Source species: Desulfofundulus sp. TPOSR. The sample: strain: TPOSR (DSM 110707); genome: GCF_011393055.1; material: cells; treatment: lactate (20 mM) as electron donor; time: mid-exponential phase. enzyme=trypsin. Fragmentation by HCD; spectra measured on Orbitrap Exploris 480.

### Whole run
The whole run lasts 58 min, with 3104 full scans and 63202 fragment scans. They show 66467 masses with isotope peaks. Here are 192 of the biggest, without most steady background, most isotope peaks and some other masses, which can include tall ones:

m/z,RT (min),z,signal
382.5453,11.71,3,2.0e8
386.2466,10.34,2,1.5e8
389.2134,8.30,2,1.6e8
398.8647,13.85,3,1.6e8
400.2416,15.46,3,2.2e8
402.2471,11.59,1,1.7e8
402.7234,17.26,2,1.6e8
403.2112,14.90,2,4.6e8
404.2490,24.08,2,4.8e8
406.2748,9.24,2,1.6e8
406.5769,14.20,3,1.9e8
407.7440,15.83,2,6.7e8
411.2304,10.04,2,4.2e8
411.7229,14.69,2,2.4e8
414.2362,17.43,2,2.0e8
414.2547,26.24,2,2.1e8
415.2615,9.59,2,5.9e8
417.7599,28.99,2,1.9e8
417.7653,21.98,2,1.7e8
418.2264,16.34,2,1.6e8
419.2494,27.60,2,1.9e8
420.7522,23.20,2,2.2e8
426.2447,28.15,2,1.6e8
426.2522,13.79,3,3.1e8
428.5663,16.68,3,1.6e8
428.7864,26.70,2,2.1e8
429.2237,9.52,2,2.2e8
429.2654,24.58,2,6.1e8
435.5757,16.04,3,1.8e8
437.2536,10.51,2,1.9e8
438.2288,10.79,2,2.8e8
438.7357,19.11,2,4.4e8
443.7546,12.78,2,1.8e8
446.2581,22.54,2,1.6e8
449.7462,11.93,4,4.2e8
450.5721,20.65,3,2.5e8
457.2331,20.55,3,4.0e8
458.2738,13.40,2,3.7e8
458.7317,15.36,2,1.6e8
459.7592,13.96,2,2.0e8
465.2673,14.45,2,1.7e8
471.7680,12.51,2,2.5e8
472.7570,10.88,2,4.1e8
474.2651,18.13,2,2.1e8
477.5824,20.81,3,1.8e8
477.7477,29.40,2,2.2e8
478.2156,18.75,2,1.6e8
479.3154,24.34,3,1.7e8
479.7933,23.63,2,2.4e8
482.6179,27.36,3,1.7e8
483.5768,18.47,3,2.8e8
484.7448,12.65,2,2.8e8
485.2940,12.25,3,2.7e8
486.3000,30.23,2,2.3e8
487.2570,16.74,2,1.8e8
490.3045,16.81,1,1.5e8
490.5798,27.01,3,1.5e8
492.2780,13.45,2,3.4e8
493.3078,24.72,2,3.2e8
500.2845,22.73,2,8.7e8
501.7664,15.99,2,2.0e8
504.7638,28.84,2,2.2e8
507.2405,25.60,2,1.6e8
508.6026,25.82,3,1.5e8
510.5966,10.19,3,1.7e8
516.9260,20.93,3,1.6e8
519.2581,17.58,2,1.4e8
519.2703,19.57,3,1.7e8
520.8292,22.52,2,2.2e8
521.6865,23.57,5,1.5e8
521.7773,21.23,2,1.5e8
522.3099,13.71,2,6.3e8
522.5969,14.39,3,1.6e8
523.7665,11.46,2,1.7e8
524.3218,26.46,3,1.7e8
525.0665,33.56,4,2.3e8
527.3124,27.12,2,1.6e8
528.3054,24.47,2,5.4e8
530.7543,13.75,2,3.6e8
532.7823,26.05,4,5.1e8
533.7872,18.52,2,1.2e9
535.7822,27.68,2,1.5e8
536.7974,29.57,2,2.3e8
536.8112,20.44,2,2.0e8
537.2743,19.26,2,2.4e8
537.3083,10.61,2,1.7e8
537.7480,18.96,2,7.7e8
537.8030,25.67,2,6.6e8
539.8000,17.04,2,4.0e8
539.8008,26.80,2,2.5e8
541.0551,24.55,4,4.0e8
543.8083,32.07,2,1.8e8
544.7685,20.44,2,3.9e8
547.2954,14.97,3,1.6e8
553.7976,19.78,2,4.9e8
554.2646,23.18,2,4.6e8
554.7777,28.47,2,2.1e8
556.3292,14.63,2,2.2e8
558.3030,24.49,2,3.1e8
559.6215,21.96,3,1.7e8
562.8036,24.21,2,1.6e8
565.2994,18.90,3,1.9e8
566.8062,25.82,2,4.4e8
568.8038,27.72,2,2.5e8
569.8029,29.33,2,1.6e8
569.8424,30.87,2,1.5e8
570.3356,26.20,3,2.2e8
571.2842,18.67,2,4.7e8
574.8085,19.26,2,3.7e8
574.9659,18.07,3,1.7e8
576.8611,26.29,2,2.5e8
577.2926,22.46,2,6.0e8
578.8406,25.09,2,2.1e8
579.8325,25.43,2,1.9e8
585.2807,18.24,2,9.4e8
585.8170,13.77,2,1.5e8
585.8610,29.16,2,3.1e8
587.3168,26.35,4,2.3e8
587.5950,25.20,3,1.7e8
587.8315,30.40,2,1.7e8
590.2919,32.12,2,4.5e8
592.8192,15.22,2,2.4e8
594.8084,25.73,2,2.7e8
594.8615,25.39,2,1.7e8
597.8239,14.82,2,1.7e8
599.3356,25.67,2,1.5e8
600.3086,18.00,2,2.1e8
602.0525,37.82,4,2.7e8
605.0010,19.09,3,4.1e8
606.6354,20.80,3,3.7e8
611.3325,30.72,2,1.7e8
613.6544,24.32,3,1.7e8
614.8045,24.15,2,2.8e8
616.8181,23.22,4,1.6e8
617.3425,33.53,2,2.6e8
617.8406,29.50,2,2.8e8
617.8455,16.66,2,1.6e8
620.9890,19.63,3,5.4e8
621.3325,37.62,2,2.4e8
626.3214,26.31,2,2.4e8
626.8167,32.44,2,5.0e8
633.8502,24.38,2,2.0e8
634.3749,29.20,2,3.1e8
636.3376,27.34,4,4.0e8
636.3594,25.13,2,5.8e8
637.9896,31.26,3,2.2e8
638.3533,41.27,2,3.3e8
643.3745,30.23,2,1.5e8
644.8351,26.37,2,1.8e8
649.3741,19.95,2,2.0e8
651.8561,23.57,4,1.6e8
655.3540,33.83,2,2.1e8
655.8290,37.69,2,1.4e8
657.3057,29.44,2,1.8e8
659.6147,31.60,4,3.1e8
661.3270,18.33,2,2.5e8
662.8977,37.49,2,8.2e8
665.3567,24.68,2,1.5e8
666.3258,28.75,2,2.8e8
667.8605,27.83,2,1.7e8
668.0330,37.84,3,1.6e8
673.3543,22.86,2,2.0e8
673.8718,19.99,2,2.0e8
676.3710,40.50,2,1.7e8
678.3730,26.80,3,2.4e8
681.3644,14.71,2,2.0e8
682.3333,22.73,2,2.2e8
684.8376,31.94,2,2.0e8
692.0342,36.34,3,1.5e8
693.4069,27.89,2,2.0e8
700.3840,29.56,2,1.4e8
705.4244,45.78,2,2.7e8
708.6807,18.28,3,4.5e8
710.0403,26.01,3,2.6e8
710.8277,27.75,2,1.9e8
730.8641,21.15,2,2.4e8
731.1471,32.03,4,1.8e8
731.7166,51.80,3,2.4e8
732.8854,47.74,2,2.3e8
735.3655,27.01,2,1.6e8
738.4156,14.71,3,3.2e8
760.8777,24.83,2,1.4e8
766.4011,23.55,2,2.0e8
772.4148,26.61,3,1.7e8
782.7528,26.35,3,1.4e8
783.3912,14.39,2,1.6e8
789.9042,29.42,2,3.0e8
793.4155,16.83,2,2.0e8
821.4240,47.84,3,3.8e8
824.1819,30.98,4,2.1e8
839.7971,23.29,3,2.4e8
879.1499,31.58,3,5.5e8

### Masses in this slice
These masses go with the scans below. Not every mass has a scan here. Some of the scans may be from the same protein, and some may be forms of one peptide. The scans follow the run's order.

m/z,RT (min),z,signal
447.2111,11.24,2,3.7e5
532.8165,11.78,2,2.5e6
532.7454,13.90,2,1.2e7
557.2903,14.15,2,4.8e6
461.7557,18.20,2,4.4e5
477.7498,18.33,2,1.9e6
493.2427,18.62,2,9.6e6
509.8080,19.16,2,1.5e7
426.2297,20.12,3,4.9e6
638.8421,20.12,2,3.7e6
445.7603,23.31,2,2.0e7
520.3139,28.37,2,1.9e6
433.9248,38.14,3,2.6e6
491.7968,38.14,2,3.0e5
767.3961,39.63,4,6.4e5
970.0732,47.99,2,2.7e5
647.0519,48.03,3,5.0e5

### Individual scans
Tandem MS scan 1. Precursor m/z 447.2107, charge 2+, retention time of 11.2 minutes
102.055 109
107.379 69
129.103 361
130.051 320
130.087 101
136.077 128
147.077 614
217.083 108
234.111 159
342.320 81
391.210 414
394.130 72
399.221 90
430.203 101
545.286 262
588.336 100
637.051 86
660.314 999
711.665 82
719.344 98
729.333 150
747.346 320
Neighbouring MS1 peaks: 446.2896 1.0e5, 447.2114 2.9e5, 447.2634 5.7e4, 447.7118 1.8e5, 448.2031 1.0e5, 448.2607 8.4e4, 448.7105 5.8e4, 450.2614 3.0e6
Assignments: 130.05 (y1-NH3), 147.08 (y1), 217.08 (y2-NH3), 234.11 (y2), 391.21 (b3), 545.29 (b5), 660.31 (b6), 729.33 (b7-H2O), 747.35 (b7)
Candidates:
1) RFSPGDSQ (almost certain, 99%)
Source protein: Uncharacterized protein (SAMN02745219_02174, A0A1M6I145, Desulfofundulus thermosubterraneus)

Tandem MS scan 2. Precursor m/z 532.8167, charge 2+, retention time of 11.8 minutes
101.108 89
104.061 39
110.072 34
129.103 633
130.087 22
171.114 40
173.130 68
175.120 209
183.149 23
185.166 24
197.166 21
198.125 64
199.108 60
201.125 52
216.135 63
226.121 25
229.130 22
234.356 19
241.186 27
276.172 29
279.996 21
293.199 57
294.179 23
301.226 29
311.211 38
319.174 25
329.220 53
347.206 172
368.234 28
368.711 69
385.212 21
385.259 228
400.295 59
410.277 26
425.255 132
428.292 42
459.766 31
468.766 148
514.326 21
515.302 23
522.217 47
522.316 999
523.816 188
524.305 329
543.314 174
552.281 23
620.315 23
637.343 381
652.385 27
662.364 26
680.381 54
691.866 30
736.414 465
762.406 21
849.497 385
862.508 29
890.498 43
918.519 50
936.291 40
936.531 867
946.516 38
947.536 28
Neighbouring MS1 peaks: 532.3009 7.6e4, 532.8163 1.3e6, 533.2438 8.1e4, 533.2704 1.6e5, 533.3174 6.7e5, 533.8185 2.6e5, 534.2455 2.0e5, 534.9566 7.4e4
Assignments: 101.11 (a1), 110.07 (Imm-H), 173.13 (int SI-CO), 175.12 (y1), 198.13 (b2-H2O), 199.11 (b2-NH3), 201.13 (int SI), 216.14 (b2), 301.23 (a3), 311.21 (b3-H2O), 319.17 (y5^2), 329.22 (b3), 368.23 (y3-NH3), 368.71 (y6^2), 385.26 (y3), 400.30 (a4), 410.28 (b4-H2O), 425.26 (y7^2), 428.29 (b4), 459.77 (y8-H2O^2), 468.77 (y8^2), 522.32 (y4), 523.82 (p-H2O^2), 524.31 (p-NH3^2), 543.31 (b5), 620.32 (y5-NH3), 637.34 (y5), 652.39 (a6), 662.36 (b6-H2O), 680.38 (b6), 736.41 (y6), 849.50 (y7), 918.52 (y8-H2O), 936.53 (y8)
Candidates:
1) KSIVDHPLR (almost certain, 99%)
Source protein: Fumarate hydratase subunit alpha (SAMN02745219_00424, A0A1M6BKT2, Desulfofundulus thermosubterraneus)

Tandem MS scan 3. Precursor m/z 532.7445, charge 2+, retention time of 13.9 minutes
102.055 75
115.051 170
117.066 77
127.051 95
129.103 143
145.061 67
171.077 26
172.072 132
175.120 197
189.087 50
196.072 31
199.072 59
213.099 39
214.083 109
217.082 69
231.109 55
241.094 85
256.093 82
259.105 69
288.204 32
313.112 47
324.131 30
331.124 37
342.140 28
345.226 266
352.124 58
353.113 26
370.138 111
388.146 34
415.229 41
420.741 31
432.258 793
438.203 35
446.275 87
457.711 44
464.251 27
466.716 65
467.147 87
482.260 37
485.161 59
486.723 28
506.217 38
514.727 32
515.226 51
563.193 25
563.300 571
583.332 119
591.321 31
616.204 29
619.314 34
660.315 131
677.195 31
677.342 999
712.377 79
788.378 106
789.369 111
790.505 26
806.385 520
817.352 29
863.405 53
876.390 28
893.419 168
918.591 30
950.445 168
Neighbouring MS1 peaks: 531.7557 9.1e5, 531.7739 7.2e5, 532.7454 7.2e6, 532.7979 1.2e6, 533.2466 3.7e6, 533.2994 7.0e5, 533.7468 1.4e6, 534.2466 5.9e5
Assignments: 102.06 (Imm-E), 115.05 (b2), 117.07 (int GS-CO), 127.05 (int GS-H2O), 145.06 (int GS), 172.07 (b3), 175.12 (y1), 189.09 (int SE-CO), 199.07 (int SE-H2O), 217.08 (int SE), 231.11 (a4), 241.09 (b4-H2O), 259.11 (b4), 288.20 (y2), 331.12 (int SEN), 345.23 (y3), 370.14 (b5-H2O), 388.15 (b5), 415.23 (y4-NH3), 432.26 (y4), 438.20 (y8-H2O^2), 466.72 (y9-H2O^2), 485.16 (b6-NH3), 563.30 (y5), 616.20 (b7-NH3), 660.32 (y6-NH3), 677.34 (y6), 788.38 (y7-H2O), 806.39 (y7), 876.39 (y8-NH3), 893.42 (y8), 950.45 (y9)
Candidates:
1) GGGSENMSGLR (highly likely, 90%)
2) GGGSENMSGIR (less likely, 5%)
Source protein: Fumarate hydratase subunit alpha (SAMN02745219_00424, A0A1M6BKT2, Desulfofundulus thermosubterraneus)

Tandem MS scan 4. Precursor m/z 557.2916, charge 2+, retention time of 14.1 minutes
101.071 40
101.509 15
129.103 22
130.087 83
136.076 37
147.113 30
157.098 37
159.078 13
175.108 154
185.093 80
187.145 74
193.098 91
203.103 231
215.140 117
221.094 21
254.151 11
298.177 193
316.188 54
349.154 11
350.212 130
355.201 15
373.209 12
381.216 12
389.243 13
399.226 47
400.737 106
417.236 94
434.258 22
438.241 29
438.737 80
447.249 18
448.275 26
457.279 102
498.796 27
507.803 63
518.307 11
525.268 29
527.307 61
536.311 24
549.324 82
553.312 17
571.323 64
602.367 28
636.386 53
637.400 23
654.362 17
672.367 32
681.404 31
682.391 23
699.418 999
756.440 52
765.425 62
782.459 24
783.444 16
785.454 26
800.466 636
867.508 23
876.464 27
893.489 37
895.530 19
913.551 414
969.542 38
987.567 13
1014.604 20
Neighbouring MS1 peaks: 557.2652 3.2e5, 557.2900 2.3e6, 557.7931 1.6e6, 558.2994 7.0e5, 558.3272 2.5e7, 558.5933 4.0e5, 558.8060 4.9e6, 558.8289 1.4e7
Assignments: 101.07 (Imm-Q), 129.10 (y1-H2O), 130.09 (y1-NH3), 136.08 (Imm-Y), 147.11 (y1), 193.10 (a2), 221.09 (b2), 349.15 (b3), 438.24 (y7-H2O^2), 438.74 (y7-NH3^2), 447.25 (y7^2), 636.39 (y5), 765.43 (y6), 876.46 (y7-NH3), 893.49 (y7)
Candidates:
1) GYQEGYLRK (highly likely, 90%)
Source protein: Fumarate hydratase subunit alpha (SAMN02745219_00424, A0A1M6BKT2, Desulfofundulus thermosubterraneus)

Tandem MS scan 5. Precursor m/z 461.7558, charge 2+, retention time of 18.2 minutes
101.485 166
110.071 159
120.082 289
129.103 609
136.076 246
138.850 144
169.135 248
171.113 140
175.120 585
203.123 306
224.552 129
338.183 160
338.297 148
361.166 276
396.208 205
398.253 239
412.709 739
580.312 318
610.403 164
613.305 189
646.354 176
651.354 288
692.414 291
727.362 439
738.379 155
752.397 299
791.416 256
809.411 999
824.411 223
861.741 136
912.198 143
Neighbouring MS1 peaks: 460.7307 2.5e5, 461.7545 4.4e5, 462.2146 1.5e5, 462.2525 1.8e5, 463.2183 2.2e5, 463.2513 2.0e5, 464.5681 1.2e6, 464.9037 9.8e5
Assignments: 136.08 (Imm-Y), 171.11 (b2), 175.12 (y1), 338.18 (y2), 396.21 (y7-H2O^2), 580.31 (y4), 651.35 (y5), 752.40 (y6), 791.42 (y7-H2O), 809.41 (y7)
Candidates:
1) IGTAEIYR (almost certain, 99%)
Source protein: Acetoacetyl-CoA synthetase (SAMN02745219_00774, A0A1M6CVI3, Desulfofundulus thermosubterraneus)

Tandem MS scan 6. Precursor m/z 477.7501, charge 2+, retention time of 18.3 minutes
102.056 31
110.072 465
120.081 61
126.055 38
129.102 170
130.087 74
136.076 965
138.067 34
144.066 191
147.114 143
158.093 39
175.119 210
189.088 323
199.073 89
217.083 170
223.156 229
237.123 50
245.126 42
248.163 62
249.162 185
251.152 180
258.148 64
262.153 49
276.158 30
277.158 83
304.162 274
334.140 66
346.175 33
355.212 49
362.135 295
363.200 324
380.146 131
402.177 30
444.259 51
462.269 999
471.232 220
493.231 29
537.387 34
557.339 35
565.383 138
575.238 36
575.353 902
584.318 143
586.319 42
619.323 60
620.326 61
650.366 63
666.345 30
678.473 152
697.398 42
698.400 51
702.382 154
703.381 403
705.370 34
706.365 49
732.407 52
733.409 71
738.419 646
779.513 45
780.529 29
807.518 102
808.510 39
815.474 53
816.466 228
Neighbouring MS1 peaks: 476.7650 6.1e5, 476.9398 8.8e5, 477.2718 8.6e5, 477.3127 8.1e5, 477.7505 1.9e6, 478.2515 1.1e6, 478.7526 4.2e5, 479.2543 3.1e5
Assignments: 136.08 (Imm-Y), 158.09 (y1-NH3), 175.12 (y1), 189.09 (a2), 199.07 (b2-H2O), 217.08 (b2), 245.13 (y2-NH3), 249.16 (int YL-CO), 262.15 (y2), 277.16 (int YL), 346.18 (y3-NH3), 362.14 (b3-H2O), 363.20 (y3), 380.15 (b3), 444.26 (y4-H2O), 462.27 (y4), 493.23 (b4), 557.34 (y5-H2O), 575.35 (y5), 738.42 (y6)
Candidates:
1) DTYLVTSR (almost certain, 99%)
Source protein: Uncharacterized protein (SAMN02745219_02174, A0A1M6I145, Desulfofundulus thermosubterraneus)

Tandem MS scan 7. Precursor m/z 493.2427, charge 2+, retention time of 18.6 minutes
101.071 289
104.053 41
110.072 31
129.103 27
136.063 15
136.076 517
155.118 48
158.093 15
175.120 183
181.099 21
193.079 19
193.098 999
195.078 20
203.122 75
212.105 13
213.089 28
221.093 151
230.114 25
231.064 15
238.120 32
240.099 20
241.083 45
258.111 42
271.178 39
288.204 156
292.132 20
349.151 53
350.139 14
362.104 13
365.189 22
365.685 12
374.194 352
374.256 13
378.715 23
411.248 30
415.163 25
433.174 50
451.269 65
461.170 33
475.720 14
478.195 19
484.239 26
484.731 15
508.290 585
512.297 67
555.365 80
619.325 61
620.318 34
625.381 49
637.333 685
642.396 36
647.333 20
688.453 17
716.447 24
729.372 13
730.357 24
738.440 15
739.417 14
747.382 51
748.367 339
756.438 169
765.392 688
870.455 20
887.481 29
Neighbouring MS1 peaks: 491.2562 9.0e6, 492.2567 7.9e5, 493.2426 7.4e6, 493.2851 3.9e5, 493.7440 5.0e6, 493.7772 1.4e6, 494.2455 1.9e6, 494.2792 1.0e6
Against scan 4, the neutral mass is about 128.10 Da lighter. Recurring here: that scan's b2 and b3. Moved by the same mass: that scan's y5 to 508.29 (y4 here), y6 to 637.33 (y5 here), y7 to 765.39 (y6 here).
Assignments: 101.07 (Imm-Q), 136.08 (Imm-Y), 158.09 (y1-NH3), 175.12 (y1), 193.10 (a2), 221.09 (b2), 230.11 (int QE-CO), 240.10 (int QE-H2O), 258.11 (int QE), 271.18 (y2-NH3), 288.20 (y2), 292.13 (int YQ), 349.15 (b3), 374.19 (y6-H2O^2), 451.27 (y3), 461.17 (b4-NH3), 478.20 (b4), 484.24 (p-H2O^2), 484.73 (p-NH3^2), 508.29 (y4), 619.33 (y5-H2O), 637.33 (y5), 747.38 (y6-H2O), 748.37 (y6-NH3), 765.39 (y6)
Candidates:
1) GYQEGYLR (almost certain, 99%)
Source protein: Fumarate hydratase subunit alpha (SAMN02745219_00424, A0A1M6BKT2, Desulfofundulus thermosubterraneus)
Likely co-fragmented peptide: VMNSPVLAR (2+), giving 555.37 (y5), 642.40 (y6), 756.44 (y7), 887.48 (y8)

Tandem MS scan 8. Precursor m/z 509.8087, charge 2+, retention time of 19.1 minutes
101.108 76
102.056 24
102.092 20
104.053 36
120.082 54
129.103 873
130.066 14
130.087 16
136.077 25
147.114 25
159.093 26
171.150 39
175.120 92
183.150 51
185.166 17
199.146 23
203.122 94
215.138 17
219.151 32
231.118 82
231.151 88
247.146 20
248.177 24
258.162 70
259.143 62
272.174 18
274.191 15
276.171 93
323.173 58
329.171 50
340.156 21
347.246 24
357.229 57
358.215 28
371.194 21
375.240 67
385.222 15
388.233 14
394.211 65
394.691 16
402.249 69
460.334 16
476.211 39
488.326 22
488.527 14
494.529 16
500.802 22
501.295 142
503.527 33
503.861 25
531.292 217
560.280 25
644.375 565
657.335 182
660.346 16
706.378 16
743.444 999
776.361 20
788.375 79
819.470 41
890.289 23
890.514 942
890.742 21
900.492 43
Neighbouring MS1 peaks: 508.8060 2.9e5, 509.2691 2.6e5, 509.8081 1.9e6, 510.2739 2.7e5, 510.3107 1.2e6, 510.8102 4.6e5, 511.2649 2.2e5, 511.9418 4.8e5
Assignments: 101.11 (a1), 102.06 (Imm-E), 120.08 (Imm-F), 175.12 (y1), 219.15 (int FV-CO), 247.15 (int FV), 248.18 (a2), 258.16 (b2-H2O), 259.14 (b2-NH3), 274.19 (y2), 276.17 (b2), 347.25 (a3), 357.23 (b3-H2O), 358.22 (b3-NH3), 371.19 (int IEQ), 375.24 (b3), 385.22 (y3-NH3), 402.25 (y3), 460.33 (a4), 488.33 (b4), 500.80 (p-H2O^2), 501.30 (p-NH3^2), 531.29 (y4), 644.38 (y5), 743.44 (y6), 890.51 (y7)
Candidates:
1) KFVIEQVR (almost certain, 99%)
Source protein: Fumarate hydratase subunit alpha (SAMN02745219_00424, A0A1M6BKT2, Desulfofundulus thermosubterraneus)

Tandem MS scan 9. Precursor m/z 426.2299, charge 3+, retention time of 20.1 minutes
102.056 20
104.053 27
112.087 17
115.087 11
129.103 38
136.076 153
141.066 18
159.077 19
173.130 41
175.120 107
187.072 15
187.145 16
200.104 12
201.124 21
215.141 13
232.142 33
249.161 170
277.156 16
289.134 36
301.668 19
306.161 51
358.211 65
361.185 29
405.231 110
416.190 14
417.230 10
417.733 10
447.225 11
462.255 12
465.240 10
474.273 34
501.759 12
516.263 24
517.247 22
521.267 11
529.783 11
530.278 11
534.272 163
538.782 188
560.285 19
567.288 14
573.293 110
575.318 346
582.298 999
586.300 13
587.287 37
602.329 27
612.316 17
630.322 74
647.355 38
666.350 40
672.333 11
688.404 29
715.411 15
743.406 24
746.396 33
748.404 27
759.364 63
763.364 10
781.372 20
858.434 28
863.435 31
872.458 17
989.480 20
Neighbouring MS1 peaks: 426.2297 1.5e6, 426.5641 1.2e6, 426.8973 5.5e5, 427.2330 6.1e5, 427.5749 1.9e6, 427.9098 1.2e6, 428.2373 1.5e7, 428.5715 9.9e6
Assignments: 102.06 (Imm-E), 104.05 (Imm-M), 112.09 (Imm-R-NH3), 173.13 (a2), 175.12 (y1), 187.15 (int TL-CO), 201.12 (b2), 215.14 (int TL), 289.13 (y2-NH3), 306.16 (y2), 405.23 (y3), 416.19 (int SGRD), 501.76 (y8-NH3^2), 516.26 (y4-H2O), 517.25 (y4-NH3), 529.78 (y9-H2O^2), 534.27 (y4), 538.78 (y9^2), 573.29 (y10-H2O^2), 582.30 (y10^2), 602.33 (a6), 612.32 (b6-H2O), 630.32 (b6), 647.36 (y5), 715.41 (a7), 743.41 (b7), 748.40 (y6), 863.44 (y7), 872.46 (b8)
Candidates:
1) LSGRDTLEVMR (almost certain, 99%)
Source protein: Uncharacterized protein (SAMN02745219_02174, A0A1M6I145, Desulfofundulus thermosubterraneus)

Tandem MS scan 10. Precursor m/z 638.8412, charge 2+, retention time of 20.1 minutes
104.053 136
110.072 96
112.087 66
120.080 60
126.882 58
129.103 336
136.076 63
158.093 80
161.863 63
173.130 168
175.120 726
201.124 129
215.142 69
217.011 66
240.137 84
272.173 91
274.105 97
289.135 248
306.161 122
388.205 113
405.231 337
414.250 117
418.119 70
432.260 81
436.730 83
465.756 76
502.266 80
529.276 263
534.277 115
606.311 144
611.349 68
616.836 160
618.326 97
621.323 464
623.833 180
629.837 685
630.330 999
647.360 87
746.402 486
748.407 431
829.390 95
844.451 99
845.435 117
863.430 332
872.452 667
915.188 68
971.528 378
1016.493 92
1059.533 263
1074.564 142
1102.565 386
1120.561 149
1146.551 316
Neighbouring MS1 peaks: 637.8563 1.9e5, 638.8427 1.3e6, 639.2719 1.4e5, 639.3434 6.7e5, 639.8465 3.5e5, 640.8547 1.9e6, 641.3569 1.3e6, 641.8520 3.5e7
The same neutral mass as scan 9, at another charge and at about the same time. Shared peaks include that scan's b8, y1, y2, y3, y4, y5, y6 and y7.
Assignments: 104.05 (Imm-M), 112.09 (Imm-R-NH3), 158.09 (y1-NH3), 173.13 (a2), 175.12 (y1), 201.12 (b2), 215.14 (int TL), 240.14 (b3-H2O), 289.14 (y2-NH3), 306.16 (y2), 388.21 (y3-NH3), 405.23 (y3), 414.25 (b4), 436.73 (b8^2), 529.28 (b5), 534.28 (y4), 629.84 (p-H2O^2), 630.33 (b6), 647.36 (y5), 748.41 (y6), 845.44 (y7-H2O), 863.43 (y7), 872.45 (b8), 971.53 (b9), 1059.53 (y9-NH3), 1074.56 (a10), 1102.57 (b10), 1146.55 (y10-NH3)
Candidates:
1) LSGRDTLEVMR (almost certain, 99%)
Source protein: Uncharacterized protein (SAMN02745219_02174, A0A1M6I145, Desulfofundulus thermosubterraneus)

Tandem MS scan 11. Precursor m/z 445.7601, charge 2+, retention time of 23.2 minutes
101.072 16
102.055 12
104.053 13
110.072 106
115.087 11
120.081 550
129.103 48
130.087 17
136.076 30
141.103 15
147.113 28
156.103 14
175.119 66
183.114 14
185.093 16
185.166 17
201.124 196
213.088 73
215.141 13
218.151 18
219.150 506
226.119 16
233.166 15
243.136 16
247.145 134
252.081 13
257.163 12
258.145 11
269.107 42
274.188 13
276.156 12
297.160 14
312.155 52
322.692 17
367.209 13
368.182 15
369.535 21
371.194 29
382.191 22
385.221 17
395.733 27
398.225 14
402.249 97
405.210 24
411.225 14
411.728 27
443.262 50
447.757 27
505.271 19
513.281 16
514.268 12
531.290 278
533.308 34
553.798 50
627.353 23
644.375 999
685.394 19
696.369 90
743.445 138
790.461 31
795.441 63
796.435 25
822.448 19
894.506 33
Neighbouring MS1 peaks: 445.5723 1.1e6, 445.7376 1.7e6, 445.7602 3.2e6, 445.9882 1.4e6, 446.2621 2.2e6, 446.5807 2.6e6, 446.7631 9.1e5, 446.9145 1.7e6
Compared with scan 8, the neutral mass is about 128.10 Da lighter. The peaks in common include scan 8's y1, y2, y3, y4, y5 and y6. Shifted by that mass: that scan's b3 to 247.15 (b2 here).
Assignments: 101.07 (Imm-Q), 102.06 (Imm-E), 120.08 (Imm-F), 175.12 (y1), 215.14 (int IE-CO), 219.15 (a2), 243.14 (int IE), 247.15 (b2), 257.16 (y2-NH3), 274.19 (y2), 322.69 (y5^2), 371.19 (int IEQ), 385.22 (y3-NH3), 402.25 (y3), 513.28 (y4-H2O), 514.27 (y4-NH3), 531.29 (y4), 627.35 (y5-NH3), 644.38 (y5), 743.45 (y6)
Candidates:
1) FVIEQVR (almost certain, 98%)
Source protein: Fumarate hydratase subunit alpha (SAMN02745219_00424, A0A1M6BKT2, Desulfofundulus thermosubterraneus)
Likely co-fragmented peptide: LMHVSNLYHIEPQAK (4+), giving 147.11 (y1), 218.15 (y2), 382.19 (b3), 443.26 (y4), 685.39 (y6), 822.45 (y7)

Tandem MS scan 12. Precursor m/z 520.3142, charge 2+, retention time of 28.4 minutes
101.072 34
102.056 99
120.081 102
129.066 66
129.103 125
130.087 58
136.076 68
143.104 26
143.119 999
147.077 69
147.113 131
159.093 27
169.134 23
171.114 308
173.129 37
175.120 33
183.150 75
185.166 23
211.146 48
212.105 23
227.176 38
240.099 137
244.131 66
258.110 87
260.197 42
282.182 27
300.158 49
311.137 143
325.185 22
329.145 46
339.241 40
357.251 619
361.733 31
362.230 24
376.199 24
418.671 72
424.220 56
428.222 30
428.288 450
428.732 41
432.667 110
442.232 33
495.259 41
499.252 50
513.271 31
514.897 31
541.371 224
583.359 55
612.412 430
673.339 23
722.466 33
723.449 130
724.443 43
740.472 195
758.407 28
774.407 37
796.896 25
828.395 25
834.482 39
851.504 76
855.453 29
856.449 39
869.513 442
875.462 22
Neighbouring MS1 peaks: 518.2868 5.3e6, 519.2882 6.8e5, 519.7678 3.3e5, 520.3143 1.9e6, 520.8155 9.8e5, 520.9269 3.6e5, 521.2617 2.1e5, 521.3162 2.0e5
Assignments: 101.07 (Imm-Q), 102.06 (Imm-E), 129.10 (y1-H2O), 130.09 (y1-NH3), 143.12 (a2), 147.11 (y1), 171.11 (b2), 183.15 (int PL-CO), 211.15 (int PL), 240.10 (int EQ-H2O), 258.11 (int EQ), 260.20 (y2), 282.18 (int LAP), 300.16 (b3), 311.14 (int EQA-H2O), 329.15 (int EQA), 339.24 (y3-H2O), 357.25 (y3), 362.23 (y7-NH3^2), 428.22 (b4), 428.29 (y4), 442.23 (int IEQA), 499.25 (b5), 541.37 (y5), 612.41 (y6), 723.45 (y7-NH3), 740.47 (y7), 851.50 (y8-H2O), 869.51 (y8)
Candidates:
1) GIEQALAPLK (almost certain, 99%)
Source protein: Uncharacterized protein (SAMN02745219_02174, A0A1M6I145, Desulfofundulus thermosubterraneus)

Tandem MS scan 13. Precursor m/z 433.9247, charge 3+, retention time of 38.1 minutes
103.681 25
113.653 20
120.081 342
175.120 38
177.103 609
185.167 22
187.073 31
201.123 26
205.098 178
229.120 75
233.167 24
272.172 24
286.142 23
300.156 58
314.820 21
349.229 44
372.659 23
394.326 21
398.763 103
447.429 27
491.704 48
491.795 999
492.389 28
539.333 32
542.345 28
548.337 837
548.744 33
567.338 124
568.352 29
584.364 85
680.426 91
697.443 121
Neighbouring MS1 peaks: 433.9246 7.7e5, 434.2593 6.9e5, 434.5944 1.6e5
Assignments: 120.08 (Imm-F), 175.12 (y1), 177.10 (a2), 187.07 (int DA), 201.12 (int LD-CO), 205.10 (b2), 229.12 (int LD), 272.17 (y2), 286.14 (int DAV), 300.16 (int LDA), 349.23 (y6^2), 398.76 (y7^2), 491.80 (y9^2), 539.33 (y10-H2O^2), 548.34 (y10^2), 567.34 (y5-NH3), 584.36 (y5), 680.43 (y6-NH3), 697.44 (y6)
Candidates:
1) GFLDAVLGVRPR (almost certain, 99%)
Source protein: Uncharacterized protein (SAMN02745219_02174, A0A1M6I145, Desulfofundulus thermosubterraneus)

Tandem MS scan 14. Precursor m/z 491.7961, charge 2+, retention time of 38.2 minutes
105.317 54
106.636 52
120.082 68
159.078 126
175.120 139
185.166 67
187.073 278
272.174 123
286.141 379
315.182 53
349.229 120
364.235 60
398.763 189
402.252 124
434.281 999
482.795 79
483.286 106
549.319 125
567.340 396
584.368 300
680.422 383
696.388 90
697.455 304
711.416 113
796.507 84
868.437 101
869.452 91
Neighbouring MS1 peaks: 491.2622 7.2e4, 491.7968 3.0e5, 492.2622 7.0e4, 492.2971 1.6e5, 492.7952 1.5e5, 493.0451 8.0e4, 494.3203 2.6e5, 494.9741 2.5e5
Compared with scan 13, this peptide measures about 317.17 Da lighter. The two peak together, so the shorter may have broken off the longer in the ion source. Recurring here: that scan's y1, y2, y5, y6, y6^2 and y7^2.
Assignments: 159.08 (a2), 175.12 (y1), 187.07 (b2), 272.17 (y2), 286.14 (b3), 349.23 (y6^2), 398.76 (y7^2), 434.28 (y8^2), 482.80 (p-H2O^2), 483.29 (p-NH3^2), 567.34 (y5-NH3), 584.37 (y5), 680.42 (y6-NH3), 697.46 (y6), 711.42 (b7)
Candidates:
1) DAVLGVRPR (almost certain, 99%)
Source protein: Uncharacterized protein (SAMN02745219_02174, A0A1M6I145, Desulfofundulus thermosubterraneus)

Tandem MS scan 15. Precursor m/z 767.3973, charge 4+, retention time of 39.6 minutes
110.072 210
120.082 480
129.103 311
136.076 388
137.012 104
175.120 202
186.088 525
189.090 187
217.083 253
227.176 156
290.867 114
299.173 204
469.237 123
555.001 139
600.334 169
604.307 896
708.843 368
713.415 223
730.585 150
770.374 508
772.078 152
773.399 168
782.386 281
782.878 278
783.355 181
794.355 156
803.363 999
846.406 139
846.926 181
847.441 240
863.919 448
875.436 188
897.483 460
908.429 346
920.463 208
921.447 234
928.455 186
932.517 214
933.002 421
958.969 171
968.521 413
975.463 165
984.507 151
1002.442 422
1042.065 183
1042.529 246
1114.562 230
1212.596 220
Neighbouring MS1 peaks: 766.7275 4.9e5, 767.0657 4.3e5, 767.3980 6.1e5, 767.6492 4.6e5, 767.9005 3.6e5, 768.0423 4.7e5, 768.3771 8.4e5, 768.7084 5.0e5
Assignments: nothing assigned
Candidates: no peptide assigned

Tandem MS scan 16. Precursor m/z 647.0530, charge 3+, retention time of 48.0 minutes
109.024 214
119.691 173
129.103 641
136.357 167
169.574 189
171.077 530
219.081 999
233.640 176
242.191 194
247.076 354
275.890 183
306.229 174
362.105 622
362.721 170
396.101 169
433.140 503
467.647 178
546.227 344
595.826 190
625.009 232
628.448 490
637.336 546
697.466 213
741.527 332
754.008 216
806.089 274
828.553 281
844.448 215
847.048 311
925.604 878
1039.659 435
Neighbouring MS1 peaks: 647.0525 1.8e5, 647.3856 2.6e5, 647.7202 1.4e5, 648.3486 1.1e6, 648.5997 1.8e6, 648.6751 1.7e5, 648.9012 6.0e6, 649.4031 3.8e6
Assignments: 129.10 (y1-H2O), 219.08 (a2), 242.19 (y2-H2O), 247.08 (b2), 362.11 (b3), 433.14 (b4), 546.23 (b5), 628.45 (y6), 697.47 (y13^2), 741.53 (y7), 754.01 (y14^2), 828.55 (y8), 847.05 (y16^2), 925.60 (y9), 1039.66 (y10)
Candidates:
1) DMDALILKNPSIALALLK (almost certain, 99%)
Source protein: CRP/FNR family transcriptional regulator, anaerobic regulatory protein (SAMN02745219_01328, A0A1M6EYD7, Desulfofundulus thermosubterraneus)

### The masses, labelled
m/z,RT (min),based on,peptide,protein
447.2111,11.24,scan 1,RFSPGDSQ,Uncharacterized protein (A0A1M6I145)
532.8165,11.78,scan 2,KSIVDHPLR,Fumarate hydratase subunit alpha (A0A1M6BKT2)
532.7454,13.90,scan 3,GGGSENMSGLR,Fumarate hydratase subunit alpha (A0A1M6BKT2)
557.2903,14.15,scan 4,GYQEGYLRK,Fumarate hydratase subunit alpha (A0A1M6BKT2)
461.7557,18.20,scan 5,IGTAEIYR,Acetoacetyl-CoA synthetase (A0A1M6CVI3)
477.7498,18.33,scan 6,DTYLVTSR,Uncharacterized protein (A0A1M6I145)
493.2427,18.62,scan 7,GYQEGYLR,Fumarate hydratase subunit alpha (A0A1M6BKT2)
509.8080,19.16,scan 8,KFVIEQVR,Fumarate hydratase subunit alpha (A0A1M6BKT2)
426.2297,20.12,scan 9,LSGRDTLEVMR,Uncharacterized protein (A0A1M6I145)
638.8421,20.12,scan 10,LSGRDTLEVMR,Uncharacterized protein (A0A1M6I145)
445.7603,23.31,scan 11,FVIEQVR,Fumarate hydratase subunit alpha (A0A1M6BKT2)
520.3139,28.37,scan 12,GIEQALAPLK,Uncharacterized protein (A0A1M6I145)
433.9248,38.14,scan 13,GFLDAVLGVRPR,Uncharacterized protein (A0A1M6I145)
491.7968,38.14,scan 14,DAVLGVRPR,Uncharacterized protein (A0A1M6I145)
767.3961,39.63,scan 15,unknown,-
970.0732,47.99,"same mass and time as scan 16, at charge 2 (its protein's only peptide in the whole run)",DMDALILKNPSIALALLK,"CRP/FNR family transcriptional regulator, anaerobic regulatory protein (A0A1M6EYD7) (rests on one peptide)"
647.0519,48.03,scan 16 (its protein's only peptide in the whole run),DMDALILKNPSIALALLK,"CRP/FNR family transcriptional regulator, anaerobic regulatory protein (A0A1M6EYD7) (rests on one peptide)"

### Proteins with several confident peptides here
- Scans 1, 6, 9, 10, 12, 13 and 14: 6 peptides of Uncharacterized protein (SAMN02745219_02174, A0A1M6I145, Desulfofundulus thermosubterraneus). These scans cover residues 53-63, 118-125, 200-209, 543-554 and 637-644 of its 644 residues.
- Scans 2, 3, 4, 7, 8 and 11: 6 peptides of Fumarate hydratase subunit alpha (SAMN02745219_00424, A0A1M6BKT2, Desulfofundulus thermosubterraneus). These scans cover residues 100-116, 146-156 and 169-176 of its 280 residues.